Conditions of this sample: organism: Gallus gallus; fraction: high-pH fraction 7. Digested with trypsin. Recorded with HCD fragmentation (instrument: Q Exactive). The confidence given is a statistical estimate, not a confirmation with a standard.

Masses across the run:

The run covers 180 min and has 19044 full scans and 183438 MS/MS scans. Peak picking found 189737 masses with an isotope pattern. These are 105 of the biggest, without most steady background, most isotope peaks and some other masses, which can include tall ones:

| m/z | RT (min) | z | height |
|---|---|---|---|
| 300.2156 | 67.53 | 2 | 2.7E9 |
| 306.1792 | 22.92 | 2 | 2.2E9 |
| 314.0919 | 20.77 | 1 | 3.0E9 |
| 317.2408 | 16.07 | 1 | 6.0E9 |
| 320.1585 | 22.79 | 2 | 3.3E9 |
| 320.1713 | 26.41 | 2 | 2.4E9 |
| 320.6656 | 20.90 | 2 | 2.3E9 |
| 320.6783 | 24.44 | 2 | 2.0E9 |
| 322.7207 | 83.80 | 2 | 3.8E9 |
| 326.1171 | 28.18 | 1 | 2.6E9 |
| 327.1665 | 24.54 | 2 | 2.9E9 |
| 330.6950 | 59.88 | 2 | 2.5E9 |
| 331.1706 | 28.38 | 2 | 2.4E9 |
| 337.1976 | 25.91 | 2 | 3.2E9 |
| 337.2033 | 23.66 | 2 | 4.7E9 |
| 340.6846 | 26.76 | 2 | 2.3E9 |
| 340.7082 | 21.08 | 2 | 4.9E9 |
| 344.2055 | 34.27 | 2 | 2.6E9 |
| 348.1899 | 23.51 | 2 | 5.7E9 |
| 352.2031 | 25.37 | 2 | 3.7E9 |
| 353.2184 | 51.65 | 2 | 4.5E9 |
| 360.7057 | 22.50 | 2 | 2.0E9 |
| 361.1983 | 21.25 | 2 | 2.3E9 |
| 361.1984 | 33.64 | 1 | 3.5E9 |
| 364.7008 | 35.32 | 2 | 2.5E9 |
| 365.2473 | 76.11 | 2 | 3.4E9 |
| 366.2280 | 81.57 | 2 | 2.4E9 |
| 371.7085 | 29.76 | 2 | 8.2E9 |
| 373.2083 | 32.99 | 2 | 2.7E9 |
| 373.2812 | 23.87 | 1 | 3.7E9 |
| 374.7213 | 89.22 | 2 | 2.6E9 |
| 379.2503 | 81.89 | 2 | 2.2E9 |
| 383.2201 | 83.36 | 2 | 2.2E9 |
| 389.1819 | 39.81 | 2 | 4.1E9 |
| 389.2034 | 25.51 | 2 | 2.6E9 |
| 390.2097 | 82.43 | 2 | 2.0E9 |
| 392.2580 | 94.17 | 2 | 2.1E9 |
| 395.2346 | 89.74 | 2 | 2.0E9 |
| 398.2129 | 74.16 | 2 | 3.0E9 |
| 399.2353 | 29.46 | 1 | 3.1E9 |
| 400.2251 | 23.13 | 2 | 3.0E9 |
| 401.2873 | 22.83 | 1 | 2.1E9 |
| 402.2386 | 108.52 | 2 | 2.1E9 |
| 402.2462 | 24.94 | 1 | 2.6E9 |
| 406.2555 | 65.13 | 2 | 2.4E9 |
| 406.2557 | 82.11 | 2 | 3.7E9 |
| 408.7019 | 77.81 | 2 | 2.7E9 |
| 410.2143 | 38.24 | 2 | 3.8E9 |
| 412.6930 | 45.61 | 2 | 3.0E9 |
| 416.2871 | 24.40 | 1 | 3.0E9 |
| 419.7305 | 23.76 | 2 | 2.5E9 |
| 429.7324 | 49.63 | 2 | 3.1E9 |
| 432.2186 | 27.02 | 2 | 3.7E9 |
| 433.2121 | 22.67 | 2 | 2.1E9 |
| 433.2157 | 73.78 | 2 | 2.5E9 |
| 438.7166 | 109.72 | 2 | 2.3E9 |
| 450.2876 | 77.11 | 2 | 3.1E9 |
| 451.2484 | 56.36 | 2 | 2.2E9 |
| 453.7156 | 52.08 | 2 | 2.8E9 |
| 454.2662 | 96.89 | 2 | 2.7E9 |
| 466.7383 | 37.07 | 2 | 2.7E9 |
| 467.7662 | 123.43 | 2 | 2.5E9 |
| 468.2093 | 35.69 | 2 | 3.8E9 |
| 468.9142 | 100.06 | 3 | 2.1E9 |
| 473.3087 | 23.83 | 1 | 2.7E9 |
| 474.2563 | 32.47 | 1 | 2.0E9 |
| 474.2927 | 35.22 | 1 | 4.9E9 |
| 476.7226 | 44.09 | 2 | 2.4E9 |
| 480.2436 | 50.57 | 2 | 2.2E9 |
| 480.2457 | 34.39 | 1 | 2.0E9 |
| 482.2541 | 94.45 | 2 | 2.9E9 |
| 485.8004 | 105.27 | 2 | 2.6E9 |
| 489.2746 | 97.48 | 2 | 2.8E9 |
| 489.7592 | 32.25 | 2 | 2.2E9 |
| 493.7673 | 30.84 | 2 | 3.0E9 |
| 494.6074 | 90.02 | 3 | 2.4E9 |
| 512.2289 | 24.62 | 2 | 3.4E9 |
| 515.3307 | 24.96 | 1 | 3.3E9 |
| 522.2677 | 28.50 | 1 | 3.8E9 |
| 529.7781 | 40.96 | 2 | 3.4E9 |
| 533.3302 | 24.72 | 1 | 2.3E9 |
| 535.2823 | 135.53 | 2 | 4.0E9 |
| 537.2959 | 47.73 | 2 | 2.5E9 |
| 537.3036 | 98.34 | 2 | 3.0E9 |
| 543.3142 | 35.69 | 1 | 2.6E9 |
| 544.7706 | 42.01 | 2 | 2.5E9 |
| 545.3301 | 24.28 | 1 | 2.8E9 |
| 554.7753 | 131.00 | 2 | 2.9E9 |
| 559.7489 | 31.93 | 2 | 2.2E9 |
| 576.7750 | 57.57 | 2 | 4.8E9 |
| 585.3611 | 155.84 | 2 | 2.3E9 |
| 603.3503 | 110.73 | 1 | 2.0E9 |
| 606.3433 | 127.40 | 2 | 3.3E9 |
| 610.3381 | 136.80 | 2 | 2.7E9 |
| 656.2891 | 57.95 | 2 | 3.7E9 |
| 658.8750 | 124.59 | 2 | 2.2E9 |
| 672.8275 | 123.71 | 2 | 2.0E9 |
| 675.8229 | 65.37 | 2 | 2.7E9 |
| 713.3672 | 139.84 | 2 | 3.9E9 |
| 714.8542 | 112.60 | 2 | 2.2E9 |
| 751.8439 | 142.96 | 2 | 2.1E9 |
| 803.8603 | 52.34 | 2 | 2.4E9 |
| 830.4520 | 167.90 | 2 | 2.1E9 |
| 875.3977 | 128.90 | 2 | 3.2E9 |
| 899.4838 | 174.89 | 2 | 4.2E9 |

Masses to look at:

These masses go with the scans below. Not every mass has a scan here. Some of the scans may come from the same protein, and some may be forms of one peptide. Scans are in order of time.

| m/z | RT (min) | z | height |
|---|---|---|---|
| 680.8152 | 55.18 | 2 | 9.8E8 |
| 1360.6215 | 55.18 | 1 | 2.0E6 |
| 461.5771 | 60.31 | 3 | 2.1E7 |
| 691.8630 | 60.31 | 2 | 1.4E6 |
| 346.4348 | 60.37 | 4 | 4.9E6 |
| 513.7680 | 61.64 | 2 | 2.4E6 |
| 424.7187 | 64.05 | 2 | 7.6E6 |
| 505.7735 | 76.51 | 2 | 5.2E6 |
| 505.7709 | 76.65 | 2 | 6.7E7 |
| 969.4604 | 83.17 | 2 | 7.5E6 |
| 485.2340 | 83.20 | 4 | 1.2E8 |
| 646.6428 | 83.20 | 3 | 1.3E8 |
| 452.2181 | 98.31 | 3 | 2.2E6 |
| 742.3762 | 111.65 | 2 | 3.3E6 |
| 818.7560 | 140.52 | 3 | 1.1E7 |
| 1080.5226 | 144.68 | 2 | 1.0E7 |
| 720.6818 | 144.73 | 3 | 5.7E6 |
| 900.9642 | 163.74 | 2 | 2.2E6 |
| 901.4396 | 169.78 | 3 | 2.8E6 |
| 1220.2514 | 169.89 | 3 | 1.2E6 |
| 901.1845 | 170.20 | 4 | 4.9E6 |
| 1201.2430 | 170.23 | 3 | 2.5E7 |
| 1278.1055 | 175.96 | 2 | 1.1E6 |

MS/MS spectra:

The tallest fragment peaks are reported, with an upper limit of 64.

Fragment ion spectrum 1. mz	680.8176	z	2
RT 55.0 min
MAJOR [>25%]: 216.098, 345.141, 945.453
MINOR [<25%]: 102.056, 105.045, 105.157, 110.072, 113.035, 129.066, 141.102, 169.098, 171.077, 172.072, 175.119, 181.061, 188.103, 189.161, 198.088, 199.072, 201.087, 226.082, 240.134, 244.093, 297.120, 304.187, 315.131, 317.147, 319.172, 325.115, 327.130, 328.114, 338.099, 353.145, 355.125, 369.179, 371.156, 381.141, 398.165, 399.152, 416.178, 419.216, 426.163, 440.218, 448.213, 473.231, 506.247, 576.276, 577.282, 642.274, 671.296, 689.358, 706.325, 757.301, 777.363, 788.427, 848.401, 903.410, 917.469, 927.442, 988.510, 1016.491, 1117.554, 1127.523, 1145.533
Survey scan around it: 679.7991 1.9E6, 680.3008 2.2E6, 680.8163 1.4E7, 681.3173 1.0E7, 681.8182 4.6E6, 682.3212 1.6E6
Best match: ENEAEVIQEGSR (very strong, 99%)
Source protein: Protein inturned (INTU, A0A8V0XU99)
Marked peaks: 102.056 = a1, 175.119 = y1, 216.098 = a2, 226.082 = b2-H2O, 244.093 = b2, 297.120 = int. NEA-H2O, 315.131 = int. NEA, 319.172 = y3, 345.141 = a3, 355.125 = b3-H2O, 426.163 = b4-H2O, 448.213 = y4, 576.276 = y5, 689.358 = y6, 788.427 = y7, 917.469 = y8, 988.510 = y9, 1117.554 = y10

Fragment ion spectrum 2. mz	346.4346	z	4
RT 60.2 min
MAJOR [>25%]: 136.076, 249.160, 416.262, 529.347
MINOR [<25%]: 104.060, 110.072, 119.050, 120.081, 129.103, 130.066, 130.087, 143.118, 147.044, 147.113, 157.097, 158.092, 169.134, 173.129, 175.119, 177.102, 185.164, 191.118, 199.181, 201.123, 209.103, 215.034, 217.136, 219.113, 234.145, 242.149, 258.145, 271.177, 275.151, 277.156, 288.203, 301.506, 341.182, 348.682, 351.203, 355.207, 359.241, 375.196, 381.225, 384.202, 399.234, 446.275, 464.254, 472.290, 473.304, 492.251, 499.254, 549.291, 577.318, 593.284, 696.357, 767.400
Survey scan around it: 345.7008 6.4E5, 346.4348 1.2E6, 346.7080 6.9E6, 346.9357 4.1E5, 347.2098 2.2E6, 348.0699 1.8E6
Best match: SGLTTGVAFGHHAK (strong, 90%)
Source protein: Pre-mRNA-processing factor 19 (PRPF19, Q5ZMA2)
Marked peaks: 110.072 = immonium H, 120.081 = immonium F, 129.103 = y1-H2O, 130.087 = y1-NH3, 147.113 = y1, 201.123 = y2-NH3, 258.145 = b3, 275.151 = y5++, 341.182 = b4-H2O, 348.682 = y6++, 355.207 = y3, 384.202 = y7++, 499.254 = b6-H2O, 549.291 = y5, 696.357 = y6, 767.400 = y7

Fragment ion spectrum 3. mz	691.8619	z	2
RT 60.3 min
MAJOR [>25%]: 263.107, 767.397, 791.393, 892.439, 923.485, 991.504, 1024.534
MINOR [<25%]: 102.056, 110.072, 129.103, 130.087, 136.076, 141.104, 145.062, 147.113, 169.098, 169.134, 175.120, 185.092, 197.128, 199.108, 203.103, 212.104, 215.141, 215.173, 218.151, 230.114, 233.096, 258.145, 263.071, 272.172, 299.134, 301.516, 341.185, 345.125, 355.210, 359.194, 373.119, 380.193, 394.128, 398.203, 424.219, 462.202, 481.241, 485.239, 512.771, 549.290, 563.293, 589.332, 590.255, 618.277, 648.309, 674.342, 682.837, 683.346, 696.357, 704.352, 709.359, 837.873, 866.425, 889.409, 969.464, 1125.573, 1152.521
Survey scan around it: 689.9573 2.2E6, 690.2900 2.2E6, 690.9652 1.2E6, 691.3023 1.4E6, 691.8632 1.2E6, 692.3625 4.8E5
Same neutral mass as scan 2, at another charge and at about the same time. Recurring here: scan 2's b3, y1, y3, y5, y6 and y7.
Best match: SGLTTGVAFGHHAK (very strong, 99%)
Source protein: Pre-mRNA-processing factor 19 (PRPF19, Q5ZMA2)
Marked peaks: 110.072 = immonium H, 129.103 = y1-H2O, 130.087 = y1-NH3, 145.062 = b2, 147.113 = y1, 218.151 = y2, 258.145 = b3, 341.185 = b4-H2O, 355.210 = y3, 359.194 = b4, 512.771 = y10++, 549.290 = y5, 563.293 = y11++, 683.346 = p-NH3++, 696.357 = y6, 767.397 = y7, 923.485 = y9, 1024.534 = y10, 1125.573 = y11

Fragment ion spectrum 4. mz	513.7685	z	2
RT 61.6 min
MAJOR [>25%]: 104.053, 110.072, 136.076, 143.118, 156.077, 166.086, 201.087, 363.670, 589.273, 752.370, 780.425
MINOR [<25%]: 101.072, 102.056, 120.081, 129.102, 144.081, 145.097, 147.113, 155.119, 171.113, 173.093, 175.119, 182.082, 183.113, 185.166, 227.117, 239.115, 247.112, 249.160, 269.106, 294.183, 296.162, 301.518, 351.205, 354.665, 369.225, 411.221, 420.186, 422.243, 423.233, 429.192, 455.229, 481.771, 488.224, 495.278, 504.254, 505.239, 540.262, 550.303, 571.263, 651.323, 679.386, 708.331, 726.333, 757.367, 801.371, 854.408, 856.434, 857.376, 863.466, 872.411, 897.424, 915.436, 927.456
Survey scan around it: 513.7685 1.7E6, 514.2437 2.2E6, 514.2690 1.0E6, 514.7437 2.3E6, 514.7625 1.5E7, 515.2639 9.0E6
Best match: VM[Oxidation]TGTVAGFK (strong, 95%)
Source protein: Cytokine-like nuclear factor N-PAC (GLYR1, Q5ZLS7)
Marked peaks: 104.053 = immonium M, 120.081 = immonium F, 129.102 = y1-H2O, 147.113 = y1, 183.113 = b2-CH4SO, 247.112 = b2, 294.183 = y2, 351.205 = y3, 422.243 = y4, 455.229 = y9-H2O++, 481.771 = p-CH4SO++, 488.224 = b5-H2O, 679.386 = y7, 780.425 = y8, 863.466 = y9-CH4SO, 927.456 = y9
Probable co-eluting peptide: TAVC[Carbamidomethyl]DIPPR [z=2] - 173.093 = b2, 175.119 = y1, 369.225 = y3, 757.367 = y6, 854.408 = b8, 856.434 = y7

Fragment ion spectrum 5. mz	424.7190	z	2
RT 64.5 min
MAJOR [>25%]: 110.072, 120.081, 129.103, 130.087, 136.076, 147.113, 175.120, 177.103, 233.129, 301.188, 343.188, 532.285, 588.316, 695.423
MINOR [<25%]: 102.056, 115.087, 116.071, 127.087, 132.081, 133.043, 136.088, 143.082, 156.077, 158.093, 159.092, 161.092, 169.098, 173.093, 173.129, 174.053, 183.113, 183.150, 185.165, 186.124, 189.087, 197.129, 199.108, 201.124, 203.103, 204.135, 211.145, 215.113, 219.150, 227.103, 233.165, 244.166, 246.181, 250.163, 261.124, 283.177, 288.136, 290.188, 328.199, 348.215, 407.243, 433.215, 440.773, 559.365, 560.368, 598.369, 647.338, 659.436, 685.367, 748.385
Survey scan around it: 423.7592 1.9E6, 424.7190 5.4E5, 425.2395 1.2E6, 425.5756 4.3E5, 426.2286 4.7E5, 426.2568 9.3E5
Best match: YPPW[Trp->Kynurenin]PGK (strong, 90%)
Source protein: Cytokine-like nuclear factor N-PAC (GLYR1, Q5ZLS7)
Marked peaks: 129.103 = y1-H2O, 130.087 = y1-NH3, 136.076 = immonium Y, 147.113 = y1, 159.092 = immonium W, 186.124 = y2-H2O, 204.135 = y2, 233.129 = a2, 261.124 = b2, 283.177 = y3-H2O, 301.188 = y3, 343.188 = y6++, 588.316 = y5, 685.367 = y6

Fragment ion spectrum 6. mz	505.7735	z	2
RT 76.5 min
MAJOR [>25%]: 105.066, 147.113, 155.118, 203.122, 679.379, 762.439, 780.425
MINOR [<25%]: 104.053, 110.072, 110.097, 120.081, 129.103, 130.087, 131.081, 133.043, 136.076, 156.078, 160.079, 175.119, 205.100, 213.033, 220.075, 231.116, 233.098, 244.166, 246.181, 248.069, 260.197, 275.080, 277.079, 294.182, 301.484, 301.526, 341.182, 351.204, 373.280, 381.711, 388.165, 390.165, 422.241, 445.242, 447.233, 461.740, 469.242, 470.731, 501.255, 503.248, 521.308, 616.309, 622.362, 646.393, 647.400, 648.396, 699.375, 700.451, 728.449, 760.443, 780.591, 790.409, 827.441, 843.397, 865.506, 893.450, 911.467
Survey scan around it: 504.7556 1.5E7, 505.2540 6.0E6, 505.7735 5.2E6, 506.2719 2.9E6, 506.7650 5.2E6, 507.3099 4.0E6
Against scan 4, this peptide measures about 15.99 Da lighter. Shared peaks include that scan's y1, y2, y3, y4, y7 and y8. Shifted by that mass: that scan's b2 to 231.116, y9 to 911.467.
Best match: VMTGTVAGFK (strong, 90%)
Source protein: Cytokine-like nuclear factor N-PAC (GLYR1, Q5ZLS7)
Marked peaks: 104.053 = immonium M, 120.081 = immonium F, 129.103 = y1-H2O, 130.087 = y1-NH3, 147.113 = y1, 203.122 = a2, 205.100 = int. MT-CO, 231.116 = b2, 233.098 = int. MT, 294.182 = y2, 351.204 = y3, 381.711 = y8-H2O++, 422.241 = y4, 447.233 = y9-H2O++, 521.308 = y5, 622.362 = y6, 679.379 = y7, 780.425 = y8, 893.450 = y9-H2O, 911.467 = y9

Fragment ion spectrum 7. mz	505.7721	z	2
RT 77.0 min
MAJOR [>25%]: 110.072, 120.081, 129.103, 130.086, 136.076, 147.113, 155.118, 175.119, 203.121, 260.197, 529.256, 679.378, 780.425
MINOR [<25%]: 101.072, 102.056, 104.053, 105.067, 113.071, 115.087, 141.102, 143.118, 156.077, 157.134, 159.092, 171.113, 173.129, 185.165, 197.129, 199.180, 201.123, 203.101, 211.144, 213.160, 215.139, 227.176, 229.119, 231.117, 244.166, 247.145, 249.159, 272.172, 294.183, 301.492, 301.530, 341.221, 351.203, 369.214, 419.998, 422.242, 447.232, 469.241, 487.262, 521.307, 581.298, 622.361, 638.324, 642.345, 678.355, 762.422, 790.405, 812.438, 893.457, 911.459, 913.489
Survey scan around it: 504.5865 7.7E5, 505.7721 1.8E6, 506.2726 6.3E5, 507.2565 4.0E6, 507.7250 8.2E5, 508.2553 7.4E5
The same precursor as scan 6. The peaks in common include scan 6's y2, y3, y4, y5, y6, y7, y8 and y9.
Best match: VMTGTVAGFK (very strong, 99%)
Source protein: Cytokine-like nuclear factor N-PAC (GLYR1, Q5ZLS7)
Marked peaks: 104.053 = immonium M, 120.081 = immonium F, 129.103 = y1-H2O, 130.086 = y1-NH3, 143.118 = int. VA-CO, 147.113 = y1, 171.113 = int. VA, 173.129 = int. TV-CO, 201.123 = int. TV, 203.121 = a2, 231.117 = b2, 294.183 = y2, 351.203 = y3, 422.242 = y4, 447.232 = y9-H2O++, 521.307 = y5, 622.361 = y6, 679.378 = y7, 762.422 = y8-H2O, 780.425 = y8, 893.457 = y9-H2O, 911.459 = y9

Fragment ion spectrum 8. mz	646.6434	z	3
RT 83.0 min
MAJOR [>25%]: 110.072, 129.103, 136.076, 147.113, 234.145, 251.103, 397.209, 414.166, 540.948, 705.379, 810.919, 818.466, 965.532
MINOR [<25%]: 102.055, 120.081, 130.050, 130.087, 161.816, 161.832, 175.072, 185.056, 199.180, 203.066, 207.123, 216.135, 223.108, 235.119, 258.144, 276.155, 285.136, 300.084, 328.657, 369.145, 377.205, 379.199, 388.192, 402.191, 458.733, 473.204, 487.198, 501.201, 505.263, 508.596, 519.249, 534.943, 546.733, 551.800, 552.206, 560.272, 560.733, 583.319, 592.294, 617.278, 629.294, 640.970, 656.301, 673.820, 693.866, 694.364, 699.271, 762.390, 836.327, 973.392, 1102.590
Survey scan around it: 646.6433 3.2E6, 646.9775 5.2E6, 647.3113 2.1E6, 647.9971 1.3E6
Best match: DSDPHFHHFLLSQTEK (very strong, 99%)
Source protein: Cytokine-like nuclear factor N-PAC (GLYR1, Q5ZLS7)
Marked peaks: 102.055 = immonium E, 110.072 = immonium H, 120.081 = immonium F, 129.103 = y1-H2O, 130.087 = y1-NH3, 147.113 = y1, 175.072 = a2, 185.056 = b2-H2O, 203.066 = b2, 207.123 = int. PH-CO, 235.119 = int. PH, 258.144 = y2-H2O, 276.155 = y2, 285.136 = int. HF, 300.084 = b3-H2O, 377.205 = y3, 487.198 = b8++, 505.263 = y4, 519.249 = int. PHFH, 540.948 = y13+++, 551.800 = y9++, 552.206 = b5, 560.733 = b9++, 592.294 = y5, 617.278 = b10++, 640.970 = p-NH3+++, 673.820 = b11++, 693.866 = y11++, 694.364 = y11++ 13C, 699.271 = b6, 705.379 = y6, 762.390 = y12++, 810.919 = y13++, 818.466 = y7, 836.327 = b7, 965.532 = y8, 973.392 = b8, 1102.590 = y9

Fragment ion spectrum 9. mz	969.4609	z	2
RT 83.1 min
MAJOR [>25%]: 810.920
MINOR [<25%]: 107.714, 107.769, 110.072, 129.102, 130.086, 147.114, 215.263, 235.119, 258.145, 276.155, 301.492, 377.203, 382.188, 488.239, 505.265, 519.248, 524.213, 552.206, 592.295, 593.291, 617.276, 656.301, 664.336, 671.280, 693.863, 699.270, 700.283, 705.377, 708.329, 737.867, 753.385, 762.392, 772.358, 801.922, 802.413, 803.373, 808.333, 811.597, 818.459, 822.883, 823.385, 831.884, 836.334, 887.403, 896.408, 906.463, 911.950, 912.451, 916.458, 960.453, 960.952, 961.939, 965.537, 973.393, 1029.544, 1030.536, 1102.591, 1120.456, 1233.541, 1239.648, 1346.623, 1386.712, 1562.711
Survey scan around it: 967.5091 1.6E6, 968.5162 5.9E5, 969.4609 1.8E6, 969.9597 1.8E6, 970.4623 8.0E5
The same neutral mass as scan 8, at another charge and at about the same time. The peaks in common include that scan's y5, y6, y7, y8, y9, y11++, y12++ and y13++.
Best match: DSDPHFHHFLLSQTEK (very strong, 99%)
Source protein: Cytokine-like nuclear factor N-PAC (GLYR1, Q5ZLS7)
Marked peaks: 110.072 = immonium H, 129.102 = y1-H2O, 130.086 = y1-NH3, 147.114 = y1, 235.119 = int. PH, 258.145 = y2-H2O, 276.155 = y2, 377.203 = y3, 382.188 = int. PHF, 488.239 = y4-NH3, 505.265 = y4, 519.248 = int. PHFH, 524.213 = a5, 552.206 = b5, 592.295 = y5, 617.276 = b10++, 656.301 = int. PHFHH, 671.280 = a6, 693.863 = y11++, 699.270 = b6, 705.377 = y6, 708.329 = b12-H2O++, 753.385 = y12-H2O++, 762.392 = y12++, 772.358 = b13-H2O++, 801.922 = y13-H2O++, 802.413 = y13-NH3++, 803.373 = int. PHFHHF, 808.333 = a7, 810.920 = y13++, 818.459 = y7, 822.883 = b14-H2O++, 823.385 = b14-NH3++, 831.884 = b14++, 836.334 = b7, 887.403 = b15-H2O++, 896.408 = b15++, 911.950 = y15++, 960.453 = p-H2O++, 960.952 = p-NH3++, 965.537 = y8, 973.393 = b8, 1102.591 = y9, 1120.456 = b9, 1233.541 = b10, 1239.648 = y10, 1346.623 = b11, 1386.712 = y11

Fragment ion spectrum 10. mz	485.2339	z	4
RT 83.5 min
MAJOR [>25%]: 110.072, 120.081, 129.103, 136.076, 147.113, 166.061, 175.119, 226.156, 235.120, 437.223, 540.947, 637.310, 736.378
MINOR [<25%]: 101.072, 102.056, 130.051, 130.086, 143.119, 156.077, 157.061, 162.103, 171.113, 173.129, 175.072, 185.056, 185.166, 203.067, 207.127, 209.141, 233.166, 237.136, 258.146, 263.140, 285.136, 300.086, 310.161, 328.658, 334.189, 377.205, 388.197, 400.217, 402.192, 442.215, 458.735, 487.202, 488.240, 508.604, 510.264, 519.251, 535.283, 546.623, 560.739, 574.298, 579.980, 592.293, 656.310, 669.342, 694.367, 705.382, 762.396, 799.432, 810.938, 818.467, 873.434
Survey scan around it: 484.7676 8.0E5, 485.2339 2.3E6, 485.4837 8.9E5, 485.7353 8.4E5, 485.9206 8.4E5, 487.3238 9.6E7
Same neutral mass as scan 9, at another charge and at about the same time. Recurring here: that scan's y1, y3, y5, y6, y7 and y12++.
Best match: DSDPHFHHFLLSQTEK (very strong, 99%)
Source protein: Cytokine-like nuclear factor N-PAC (GLYR1, Q5ZLS7)
Marked peaks: 101.072 = immonium Q, 102.056 = immonium E, 110.072 = immonium H, 120.081 = immonium F, 129.103 = y1-H2O, 130.086 = y1-NH3, 147.113 = y1, 175.072 = a2, 185.056 = b2-H2O, 203.067 = b2, 258.146 = y2-H2O, 300.086 = b3-H2O, 377.205 = y3, 487.202 = b8++, 488.240 = y4-NH3, 508.604 = y12+++, 519.251 = int. PHFH, 535.283 = int. HHFL, 540.947 = y13+++, 560.739 = b9++, 592.293 = y5, 656.310 = int. PHFHH, 705.382 = y6, 762.396 = y12++, 818.467 = y7

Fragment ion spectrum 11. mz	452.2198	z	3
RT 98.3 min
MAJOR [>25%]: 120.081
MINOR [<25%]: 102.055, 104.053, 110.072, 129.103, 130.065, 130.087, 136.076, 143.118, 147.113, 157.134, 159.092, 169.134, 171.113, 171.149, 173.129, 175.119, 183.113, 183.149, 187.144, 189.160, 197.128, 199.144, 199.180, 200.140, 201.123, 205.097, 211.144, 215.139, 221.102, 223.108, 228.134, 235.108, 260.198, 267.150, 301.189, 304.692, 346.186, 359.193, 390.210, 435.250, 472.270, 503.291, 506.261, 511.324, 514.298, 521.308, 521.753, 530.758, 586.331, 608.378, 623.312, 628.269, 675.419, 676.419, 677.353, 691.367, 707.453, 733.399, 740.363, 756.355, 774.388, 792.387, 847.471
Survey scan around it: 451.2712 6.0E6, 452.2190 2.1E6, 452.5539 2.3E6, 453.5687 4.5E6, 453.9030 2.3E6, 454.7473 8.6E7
Best match: FFGTEDHAW[Trp->Kynurenin]IK (weak, 40%); or anything else (weak, 60%)
Source protein: Cytokine-like nuclear factor N-PAC (GLYR1, Q5ZLS7), if the peptide is right
Marked peaks: 102.055 = immonium E, 110.072 = immonium H, 120.081 = immonium F, 129.103 = y1-H2O, 130.087 = y1-NH3, 147.113 = y1, 159.092 = immonium W, 260.198 = y2, 267.150 = a2, 521.308 = y4, 521.753 = y9-H2O++, 530.758 = y9++, 756.355 = y6-NH3

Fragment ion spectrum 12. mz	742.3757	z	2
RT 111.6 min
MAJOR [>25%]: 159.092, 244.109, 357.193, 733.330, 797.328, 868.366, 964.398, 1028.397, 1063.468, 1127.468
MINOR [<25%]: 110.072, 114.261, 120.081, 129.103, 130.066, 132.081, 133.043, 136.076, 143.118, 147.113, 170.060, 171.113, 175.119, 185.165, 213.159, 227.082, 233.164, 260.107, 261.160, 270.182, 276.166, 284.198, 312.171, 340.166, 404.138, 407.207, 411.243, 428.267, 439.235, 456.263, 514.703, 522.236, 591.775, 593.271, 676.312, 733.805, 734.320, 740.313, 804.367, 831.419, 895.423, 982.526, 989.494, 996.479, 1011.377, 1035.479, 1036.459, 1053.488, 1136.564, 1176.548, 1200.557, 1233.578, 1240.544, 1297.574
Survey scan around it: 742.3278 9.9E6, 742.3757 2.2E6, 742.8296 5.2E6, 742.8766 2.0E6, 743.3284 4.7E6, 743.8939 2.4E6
Best match: GLIFGTGTM[Oxidation]DSQIK (strong, 85%); or anything else (very weak, 15%)
Source protein: Pre-mRNA-processing factor 19 (PRPF19, Q5ZMA2)
Marked peaks: 120.081 = immonium F, 129.103 = y1-H2O, 143.118 = a2, 147.113 = y1, 171.113 = b2, 284.198 = b3, 591.775 = y11-H2O++, 831.419 = y8-CH4SO, 895.423 = y8, 989.494 = y10-CH4SO, 1035.479 = y10-H2O, 1036.459 = y10-NH3, 1053.488 = y10, 1136.564 = y11-CH4SO, 1200.557 = y11

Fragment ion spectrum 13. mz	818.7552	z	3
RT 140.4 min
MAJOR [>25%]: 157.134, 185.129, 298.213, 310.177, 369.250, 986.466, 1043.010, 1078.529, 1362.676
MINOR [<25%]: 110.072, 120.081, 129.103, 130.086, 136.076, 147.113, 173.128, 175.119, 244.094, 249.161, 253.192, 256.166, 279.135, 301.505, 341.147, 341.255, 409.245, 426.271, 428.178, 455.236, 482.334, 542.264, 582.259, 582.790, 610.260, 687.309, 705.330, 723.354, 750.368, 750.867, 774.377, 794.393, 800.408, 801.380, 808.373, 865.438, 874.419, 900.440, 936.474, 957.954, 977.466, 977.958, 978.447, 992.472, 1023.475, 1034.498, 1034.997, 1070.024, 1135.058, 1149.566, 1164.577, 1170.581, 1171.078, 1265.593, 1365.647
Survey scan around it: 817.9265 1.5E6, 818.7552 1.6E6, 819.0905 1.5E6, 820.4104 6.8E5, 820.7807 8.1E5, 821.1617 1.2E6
Best match: LAIALGDSVNHPTPMAAAANEVYK as its M+1 isotope (very strong, 99%)
Source protein: Cytokine-like nuclear factor N-PAC (GLYR1, Q5ZLS7)
Marked peaks: 110.072 = immonium H, 129.103 = y1-H2O, 130.086 = y1-NH3, 136.076 = immonium Y, 147.113 = y1, 157.134 = a2, 185.129 = b2, 244.094 = int. NE, 256.166 = int. AIA, 298.213 = b3, 310.177 = y2, 341.255 = a4, 369.250 = b4, 409.245 = y3, 482.334 = b5, 582.790 = y11++, 750.368 = y14++, 750.867 = y14++ 13C, 865.438 = y8, 900.440 = y17++, 936.474 = y9, 957.954 = y18++, 977.466 = y19-H2O++, 977.958 = y19-NH3++, 986.466 = y19++, 1034.498 = y20-NH3++, 1034.997 = y20-NH3++ 13C, 1043.010 = y20++, 1070.024 = y21-NH3++, 1078.529 = y21++, 1135.058 = y22++, 1164.577 = y11, 1170.581 = y23++, 1171.078 = y23++ 13C, 1362.676 = y13

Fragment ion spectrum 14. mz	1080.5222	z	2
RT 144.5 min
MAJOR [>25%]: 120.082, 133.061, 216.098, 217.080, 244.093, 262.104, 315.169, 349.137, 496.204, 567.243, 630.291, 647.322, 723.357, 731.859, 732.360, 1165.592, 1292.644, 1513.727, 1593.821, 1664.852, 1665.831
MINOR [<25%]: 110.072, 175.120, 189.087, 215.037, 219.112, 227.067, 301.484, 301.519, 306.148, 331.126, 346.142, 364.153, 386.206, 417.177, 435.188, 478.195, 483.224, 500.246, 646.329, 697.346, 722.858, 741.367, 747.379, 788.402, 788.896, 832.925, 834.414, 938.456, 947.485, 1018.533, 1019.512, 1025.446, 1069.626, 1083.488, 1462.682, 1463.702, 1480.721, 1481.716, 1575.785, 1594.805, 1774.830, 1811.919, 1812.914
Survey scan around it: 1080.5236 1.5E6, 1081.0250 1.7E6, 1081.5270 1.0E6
Best match: TNVANFPGHSGPITSIAFSEN (very strong, 99%)
Source protein: Pre-mRNA-processing factor 19 (PRPF19, Q5ZMA2)
Marked peaks: 110.072 = immonium H, 120.082 = immonium F, 133.061 = y1, 189.087 = int. TS, 216.098 = b2, 219.112 = int. AF, 244.093 = y2-H2O, 262.104 = y2, 306.148 = int. AFS, 315.169 = b3, 331.126 = y3-H2O, 346.142 = int. FSE-H2O, 349.137 = y3, 364.153 = int. FSE, 386.206 = b4, 435.188 = int. AFSE, 478.195 = y4-H2O, 483.224 = b5-NH3, 496.204 = y4, 500.246 = b5, 567.243 = y5, 630.291 = b6-NH3, 647.322 = b6, 697.346 = b14++, 731.859 = b15-H2O++, 732.360 = b15-NH3++, 788.402 = b16-H2O++, 788.896 = b16-NH3++, 832.925 = b17++, 938.456 = b9, 1292.644 = b13, 1463.702 = b15-NH3, 1480.721 = b15, 1513.727 = y15, 1575.785 = b16-H2O, 1593.821 = b16, 1664.852 = b17, 1774.830 = y17, 1811.919 = b18, 1812.914 = b18 13C

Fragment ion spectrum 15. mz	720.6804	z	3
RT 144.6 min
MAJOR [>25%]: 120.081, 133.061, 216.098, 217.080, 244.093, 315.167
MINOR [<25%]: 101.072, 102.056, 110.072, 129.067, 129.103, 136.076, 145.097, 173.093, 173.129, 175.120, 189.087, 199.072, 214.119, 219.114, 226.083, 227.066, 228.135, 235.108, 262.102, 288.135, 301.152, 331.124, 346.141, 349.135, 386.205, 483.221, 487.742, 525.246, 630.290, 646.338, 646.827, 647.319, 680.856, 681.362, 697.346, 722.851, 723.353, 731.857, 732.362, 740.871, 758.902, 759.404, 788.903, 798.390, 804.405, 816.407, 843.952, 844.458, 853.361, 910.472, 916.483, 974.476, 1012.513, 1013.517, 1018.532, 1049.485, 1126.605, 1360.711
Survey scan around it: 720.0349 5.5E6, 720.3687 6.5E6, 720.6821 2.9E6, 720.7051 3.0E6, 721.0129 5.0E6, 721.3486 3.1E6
The same neutral mass as scan 14, in a different charge state and at about the same time. Recurring here: scan 14's b2, b3, b4, b6, b14++, y1, y2 and y3.
Best match: TNVANFPGHSGPITSIAFSEN (very strong, 99%)
Source protein: Pre-mRNA-processing factor 19 (PRPF19, Q5ZMA2)
Marked peaks: 102.056 = immonium E, 110.072 = immonium H, 120.081 = immonium F, 133.061 = y1, 189.087 = int. TS, 199.072 = b2-NH3, 214.119 = int. NV, 216.098 = b2, 217.080 = int. SE, 219.114 = int. AF, 235.108 = int. FS, 244.093 = y2-H2O, 262.102 = y2, 315.167 = b3, 331.124 = y3-H2O, 349.135 = y3, 386.205 = b4, 483.221 = b5-NH3, 630.290 = b6-NH3, 646.827 = b13++, 647.319 = b6, 697.346 = b14++, 731.857 = b15-H2O++, 732.362 = b15-NH3++, 740.871 = b15++, 788.903 = b16-NH3++

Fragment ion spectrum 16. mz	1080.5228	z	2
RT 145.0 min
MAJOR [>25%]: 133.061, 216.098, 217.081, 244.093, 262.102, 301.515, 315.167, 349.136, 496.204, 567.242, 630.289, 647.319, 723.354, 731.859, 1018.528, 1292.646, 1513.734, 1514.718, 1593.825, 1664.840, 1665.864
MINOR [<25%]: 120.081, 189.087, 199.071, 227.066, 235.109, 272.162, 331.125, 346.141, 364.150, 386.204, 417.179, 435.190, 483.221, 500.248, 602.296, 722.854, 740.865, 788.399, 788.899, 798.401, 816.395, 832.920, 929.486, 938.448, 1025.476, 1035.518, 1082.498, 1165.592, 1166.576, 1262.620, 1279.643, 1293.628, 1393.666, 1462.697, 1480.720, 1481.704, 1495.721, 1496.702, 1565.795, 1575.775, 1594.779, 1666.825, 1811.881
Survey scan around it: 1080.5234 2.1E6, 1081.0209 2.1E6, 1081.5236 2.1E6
The same precursor as scan 14. Recurring here: scan 14's b17, b17++, y1, y2, y3, y4, y5 and y15.
Best match: TNVANFPGHSGPITSIAFSEN (very strong, 99%)
Source protein: Pre-mRNA-processing factor 19 (PRPF19, Q5ZMA2)
Marked peaks: 120.081 = immonium F, 133.061 = y1, 189.087 = int. TS, 199.071 = b2-NH3, 216.098 = b2, 217.081 = int. SE, 235.109 = int. FS, 244.093 = y2-H2O, 262.102 = y2, 272.162 = int. SIA, 315.167 = b3, 331.125 = y3-H2O, 346.141 = int. FSE-H2O, 349.136 = y3, 364.150 = int. FSE, 386.204 = b4, 435.190 = int. AFSE, 483.221 = b5-NH3, 496.204 = y4, 500.248 = b5, 567.242 = y5, 630.289 = b6-NH3, 647.319 = b6, 731.859 = b15-H2O++, 740.865 = b15++, 788.399 = b16-H2O++, 788.899 = b16-NH3++, 832.920 = b17++, 938.448 = b9, 1025.476 = b10, 1082.498 = b11, 1292.646 = b13, 1462.697 = b15-H2O, 1480.720 = b15, 1495.721 = y15-H2O, 1496.702 = y15-NH3, 1513.734 = y15, 1575.775 = b16-H2O, 1664.840 = b17

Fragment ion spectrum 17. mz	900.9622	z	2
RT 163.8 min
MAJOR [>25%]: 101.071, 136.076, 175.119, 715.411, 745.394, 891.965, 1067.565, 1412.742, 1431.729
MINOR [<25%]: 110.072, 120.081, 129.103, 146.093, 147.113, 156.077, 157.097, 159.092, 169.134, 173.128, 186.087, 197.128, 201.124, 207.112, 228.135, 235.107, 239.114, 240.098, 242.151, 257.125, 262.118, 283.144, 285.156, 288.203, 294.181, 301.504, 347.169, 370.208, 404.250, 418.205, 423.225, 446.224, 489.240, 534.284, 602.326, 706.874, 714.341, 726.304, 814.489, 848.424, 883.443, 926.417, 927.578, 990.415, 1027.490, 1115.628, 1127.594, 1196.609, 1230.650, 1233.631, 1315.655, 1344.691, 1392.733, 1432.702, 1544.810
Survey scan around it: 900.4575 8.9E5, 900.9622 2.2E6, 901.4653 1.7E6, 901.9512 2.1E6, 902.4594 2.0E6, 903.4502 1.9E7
Best match: QQLSNDGMLVILAAGDR (strong, 90%)
Source protein: Cytokine-like nuclear factor N-PAC (GLYR1, Q5ZLS7)
Marked peaks: 101.071 = a1, 173.128 = int. LS-CO, 175.119 = y1, 201.124 = int. LS, 239.114 = b2-H2O, 240.098 = b2-NH3, 242.151 = int. QL, 257.125 = b2, 347.169 = y3, 370.208 = b3, 418.205 = y4, 489.240 = y5, 602.326 = y6, 715.411 = y7, 726.304 = b7-NH3, 814.489 = y8, 891.965 = p-H2O++, 1115.628 = y11, 1230.650 = y12, 1344.691 = y13, 1431.729 = y14, 1544.810 = y15

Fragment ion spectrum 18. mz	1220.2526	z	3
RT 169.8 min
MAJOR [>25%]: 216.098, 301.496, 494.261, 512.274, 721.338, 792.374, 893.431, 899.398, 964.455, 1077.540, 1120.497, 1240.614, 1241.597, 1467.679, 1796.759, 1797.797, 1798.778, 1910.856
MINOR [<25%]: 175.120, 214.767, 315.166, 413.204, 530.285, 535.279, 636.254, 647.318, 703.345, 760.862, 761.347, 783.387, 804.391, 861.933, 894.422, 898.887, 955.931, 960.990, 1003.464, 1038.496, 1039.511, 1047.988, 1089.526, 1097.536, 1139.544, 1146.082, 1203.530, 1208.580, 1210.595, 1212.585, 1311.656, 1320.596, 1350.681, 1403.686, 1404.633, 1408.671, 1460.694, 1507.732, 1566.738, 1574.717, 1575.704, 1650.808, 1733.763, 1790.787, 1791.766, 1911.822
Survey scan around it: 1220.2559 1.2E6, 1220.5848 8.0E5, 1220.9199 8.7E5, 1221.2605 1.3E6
Best match: TNVANFPGH[Carbamidomethyl]SGPITSIAFSENGYYLATAADDSSVK (very weak, 35%); or anything else (moderate, 65%)
Source protein: Pre-mRNA-processing factor 19 (PRPF19, Q5ZMA2), if the peptide is right
Marked peaks: 216.098 = b2, 315.166 = b3, 535.279 = y5, 647.318 = b6, 721.338 = y7, 760.862 = b15-NH3++, 783.387 = b8-H2O, 792.374 = y8, 893.431 = y9, 964.455 = y10, 1077.540 = y11, 1139.544 = b11, 1240.614 = y12, 1403.686 = y13, 1460.694 = y14, 1574.717 = y15, 1650.808 = b16, 1790.787 = y17

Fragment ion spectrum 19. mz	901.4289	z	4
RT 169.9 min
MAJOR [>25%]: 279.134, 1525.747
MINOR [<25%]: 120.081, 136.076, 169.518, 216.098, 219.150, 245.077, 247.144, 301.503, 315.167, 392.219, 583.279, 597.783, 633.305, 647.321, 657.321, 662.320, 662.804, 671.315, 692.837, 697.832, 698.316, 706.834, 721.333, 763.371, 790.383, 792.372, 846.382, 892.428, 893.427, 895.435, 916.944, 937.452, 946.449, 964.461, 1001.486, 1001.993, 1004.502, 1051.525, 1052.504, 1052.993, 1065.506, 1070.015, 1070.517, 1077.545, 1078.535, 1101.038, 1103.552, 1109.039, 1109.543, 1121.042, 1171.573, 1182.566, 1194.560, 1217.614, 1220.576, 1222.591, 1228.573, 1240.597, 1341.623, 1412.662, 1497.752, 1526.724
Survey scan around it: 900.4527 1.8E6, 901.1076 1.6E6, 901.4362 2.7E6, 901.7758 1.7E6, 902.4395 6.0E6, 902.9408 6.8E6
Against scan 16, this peptide measures about 1442.66 Da heavier. The peaks in common include scan 16's b2, b3 and b6.
Best match: TNVANFPGHSGPITSIAFSEN[Deamidated]GYYLATAADDSSVK (moderate, 70%); or TNVAN[Deamidated]FPGHSGPITSIAFSENGYYLATAADDSSVK (very weak, 10%); or anything else (very weak, 20%)
Source protein: Pre-mRNA-processing factor 19 (PRPF19, Q5ZMA2), if the peptide is right
Marked peaks (best match): 120.081 = immonium F, 136.076 = immonium Y, 216.098 = b2, 315.167 = b3, 647.321 = b6, 721.333 = y7, 792.372 = y8, 893.427 = y9, 946.449 = y10-H2O, 964.461 = y10, 1052.993 = y20-H2O++, 1077.545 = y11, 1222.591 = y12-H2O, 1240.597 = y12

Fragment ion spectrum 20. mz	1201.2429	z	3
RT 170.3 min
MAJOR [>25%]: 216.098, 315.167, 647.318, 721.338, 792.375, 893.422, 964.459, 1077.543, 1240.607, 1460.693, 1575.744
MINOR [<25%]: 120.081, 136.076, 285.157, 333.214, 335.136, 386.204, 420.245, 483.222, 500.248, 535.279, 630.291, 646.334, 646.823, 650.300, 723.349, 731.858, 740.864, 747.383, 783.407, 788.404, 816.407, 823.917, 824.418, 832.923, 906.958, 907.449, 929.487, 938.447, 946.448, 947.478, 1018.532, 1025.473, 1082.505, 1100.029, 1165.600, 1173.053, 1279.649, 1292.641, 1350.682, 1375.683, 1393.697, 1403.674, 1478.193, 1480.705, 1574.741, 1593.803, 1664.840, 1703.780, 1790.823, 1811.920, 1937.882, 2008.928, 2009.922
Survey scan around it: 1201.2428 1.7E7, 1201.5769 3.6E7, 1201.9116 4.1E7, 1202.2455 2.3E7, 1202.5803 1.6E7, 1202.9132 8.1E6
Relative to scan 16, this peptide measures about 1441.68 Da heavier. The peaks in common include scan 16's b6, b9, b10, b11, b13, b15++, b17 and b17++. Shifted by that mass: scan 16's y1 to 1574.741 (y15 here), y2 to 1703.780 (y16 here), y3 to 1790.823 (y17 here), y4 to 1937.882 (y18 here), y5 to 2008.928 (y19 here).
Best match: TNVANFPGHSGPITSIAFSENGYYLATAADDSSVK (very strong, 99%)
Source protein: Pre-mRNA-processing factor 19 (PRPF19, Q5ZMA2)
Marked peaks: 120.081 = immonium F, 136.076 = immonium Y, 216.098 = b2, 285.157 = int. NVA, 315.167 = b3, 333.214 = y3, 335.136 = int. NGY, 386.204 = b4, 420.245 = y4, 483.222 = b5-NH3, 500.248 = b5, 630.291 = b6-NH3, 646.823 = b13++, 647.318 = b6, 650.300 = y6, 721.338 = y7, 731.858 = b15-H2O++, 740.864 = b15++, 788.404 = b16-H2O++, 792.375 = y8, 823.917 = b17-H2O++, 824.418 = b17-NH3++, 832.923 = b17++, 893.422 = y9, 938.447 = b9, 946.448 = y10-H2O, 964.459 = y10, 1025.473 = b10, 1077.543 = y11, 1082.505 = b11, 1100.029 = b22++, 1173.053 = b23-NH3++, 1240.607 = y12, 1292.641 = b13, 1375.683 = b14-H2O, 1393.697 = b14, 1403.674 = y13, 1460.693 = y14, 1478.193 = y29++, 1574.741 = y15, 1575.744 = y15 13C, 1593.803 = b16, 1664.840 = b17, 1703.780 = y16, 1790.823 = y17, 1811.920 = b18, 1937.882 = y18, 2008.928 = y19, 2009.922 = y19 13C

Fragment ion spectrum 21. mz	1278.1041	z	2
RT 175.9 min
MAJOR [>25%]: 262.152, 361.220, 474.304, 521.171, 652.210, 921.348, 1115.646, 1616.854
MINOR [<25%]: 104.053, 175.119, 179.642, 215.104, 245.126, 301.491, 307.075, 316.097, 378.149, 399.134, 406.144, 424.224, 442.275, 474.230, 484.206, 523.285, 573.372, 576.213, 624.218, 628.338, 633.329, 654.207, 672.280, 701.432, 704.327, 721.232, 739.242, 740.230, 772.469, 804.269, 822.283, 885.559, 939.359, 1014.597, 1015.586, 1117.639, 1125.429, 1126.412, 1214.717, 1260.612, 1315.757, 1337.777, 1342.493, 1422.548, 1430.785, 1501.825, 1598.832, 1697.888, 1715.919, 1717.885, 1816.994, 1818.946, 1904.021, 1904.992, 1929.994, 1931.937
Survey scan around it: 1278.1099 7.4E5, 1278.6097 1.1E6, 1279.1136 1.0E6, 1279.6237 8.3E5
Best match: C[Pyro-carbamidomethyl]YVDMSTVDADTVTELAQVIVSR (moderate, 75%); or anything else (very weak, 25%)
Source protein: Cytokine-like nuclear factor N-PAC (GLYR1, Q5ZLS7), if the peptide is right
Marked peaks: 104.053 = immonium M, 175.119 = y1, 215.104 = int. VD, 245.126 = y2-NH3, 262.152 = y2, 307.075 = b2, 361.220 = y3, 378.149 = a3, 406.144 = b3, 474.304 = y4, 521.171 = b4, 573.372 = y5, 624.218 = a5, 652.210 = b5, 701.432 = y6, 721.232 = b6-H2O, 739.242 = b6, 772.469 = y7, 822.283 = b7-H2O, 885.559 = y8, 921.348 = b8-H2O, 939.359 = b8, 1014.597 = y9, 1115.646 = y10, 1125.429 = b10, 1214.717 = y11, 1315.757 = y12, 1422.548 = b13-H2O, 1430.785 = y13, 1501.825 = y14, 1598.832 = y15-H2O, 1616.854 = y15, 1715.919 = y16

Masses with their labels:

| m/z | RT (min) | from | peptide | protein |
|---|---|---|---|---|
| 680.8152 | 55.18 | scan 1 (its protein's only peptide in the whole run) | ENEAEVIQEGSR | INTU (rests on one peptide) |
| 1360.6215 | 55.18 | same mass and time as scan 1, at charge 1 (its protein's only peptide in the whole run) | ENEAEVIQEGSR | INTU (rests on one peptide) |
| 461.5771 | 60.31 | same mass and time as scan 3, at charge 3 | SGLTTGVAFGHHAK | PRPF19 |
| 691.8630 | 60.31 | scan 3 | SGLTTGVAFGHHAK | PRPF19 |
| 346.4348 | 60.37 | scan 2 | SGLTTGVAFGHHAK | PRPF19 |
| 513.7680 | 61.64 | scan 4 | VM[Oxidation]TGTVAGFK | GLYR1 |
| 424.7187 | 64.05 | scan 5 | YPPW[Trp->Kynurenin]PGK | GLYR1 |
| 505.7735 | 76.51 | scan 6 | VMTGTVAGFK | GLYR1 |
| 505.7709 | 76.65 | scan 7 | VMTGTVAGFK | GLYR1 |
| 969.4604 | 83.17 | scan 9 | DSDPHFHHFLLSQTEK | GLYR1 |
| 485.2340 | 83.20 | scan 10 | DSDPHFHHFLLSQTEK | GLYR1 |
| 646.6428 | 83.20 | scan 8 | DSDPHFHHFLLSQTEK | GLYR1 |
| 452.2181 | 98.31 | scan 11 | FFGTEDHAW[Trp->Kynurenin]IK (only a guess) | GLYR1, if the peptide is right |
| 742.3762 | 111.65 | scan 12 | GLIFGTGTM[Oxidation]DSQIK | PRPF19 |
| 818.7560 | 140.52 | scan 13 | LAIALGDSVNHPTPMAAAANEVYK as its M+1 isotope | GLYR1 |
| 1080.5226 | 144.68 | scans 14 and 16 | TNVANFPGHSGPITSIAFSEN | PRPF19 |
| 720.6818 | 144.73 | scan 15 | TNVANFPGHSGPITSIAFSEN | PRPF19 |
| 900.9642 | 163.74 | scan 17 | QQLSNDGMLVILAAGDR | GLYR1 |
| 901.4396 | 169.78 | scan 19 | TNVANFPGHSGPITSIAFSEN[Deamidated]GYYLATAADDSSVK (uncertain) | PRPF19, if the peptide is right |
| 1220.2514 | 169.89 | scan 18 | TNVANFPGH[Carbamidomethyl]SGPITSIAFSENGYYLATAADDSSVK (only a guess) | PRPF19, if the peptide is right |
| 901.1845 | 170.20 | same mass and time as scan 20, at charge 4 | TNVANFPGHSGPITSIAFSENGYYLATAADDSSVK | PRPF19 |
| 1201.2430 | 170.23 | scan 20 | TNVANFPGHSGPITSIAFSENGYYLATAADDSSVK | PRPF19 |
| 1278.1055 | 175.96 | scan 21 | C[Pyro-carbamidomethyl]YVDMSTVDADTVTELAQVIVSR (uncertain) | GLYR1, if the peptide is right |

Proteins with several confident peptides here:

- Scans 2, 3, 12, 14, 15, 16 and 20: 4 peptides of Pre-mRNA-processing factor 19 (PRPF19, Q5ZMA2). These scans cover residues 363-376, 384-418 and 476-489 of its 505 residues. Scans 18 and 19 may belong here too.
- Scans 4, 5, 6, 7, 8, 9, 10, 13 and 17: 5 peptides of Cytokine-like nuclear factor N-PAC (GLYR1, Q5ZLS7). These scans cover residues 19-25, 192-201, 212-227, 391-407 and 509-532 of its 553 residues. Scans 11 and 21 may belong here too.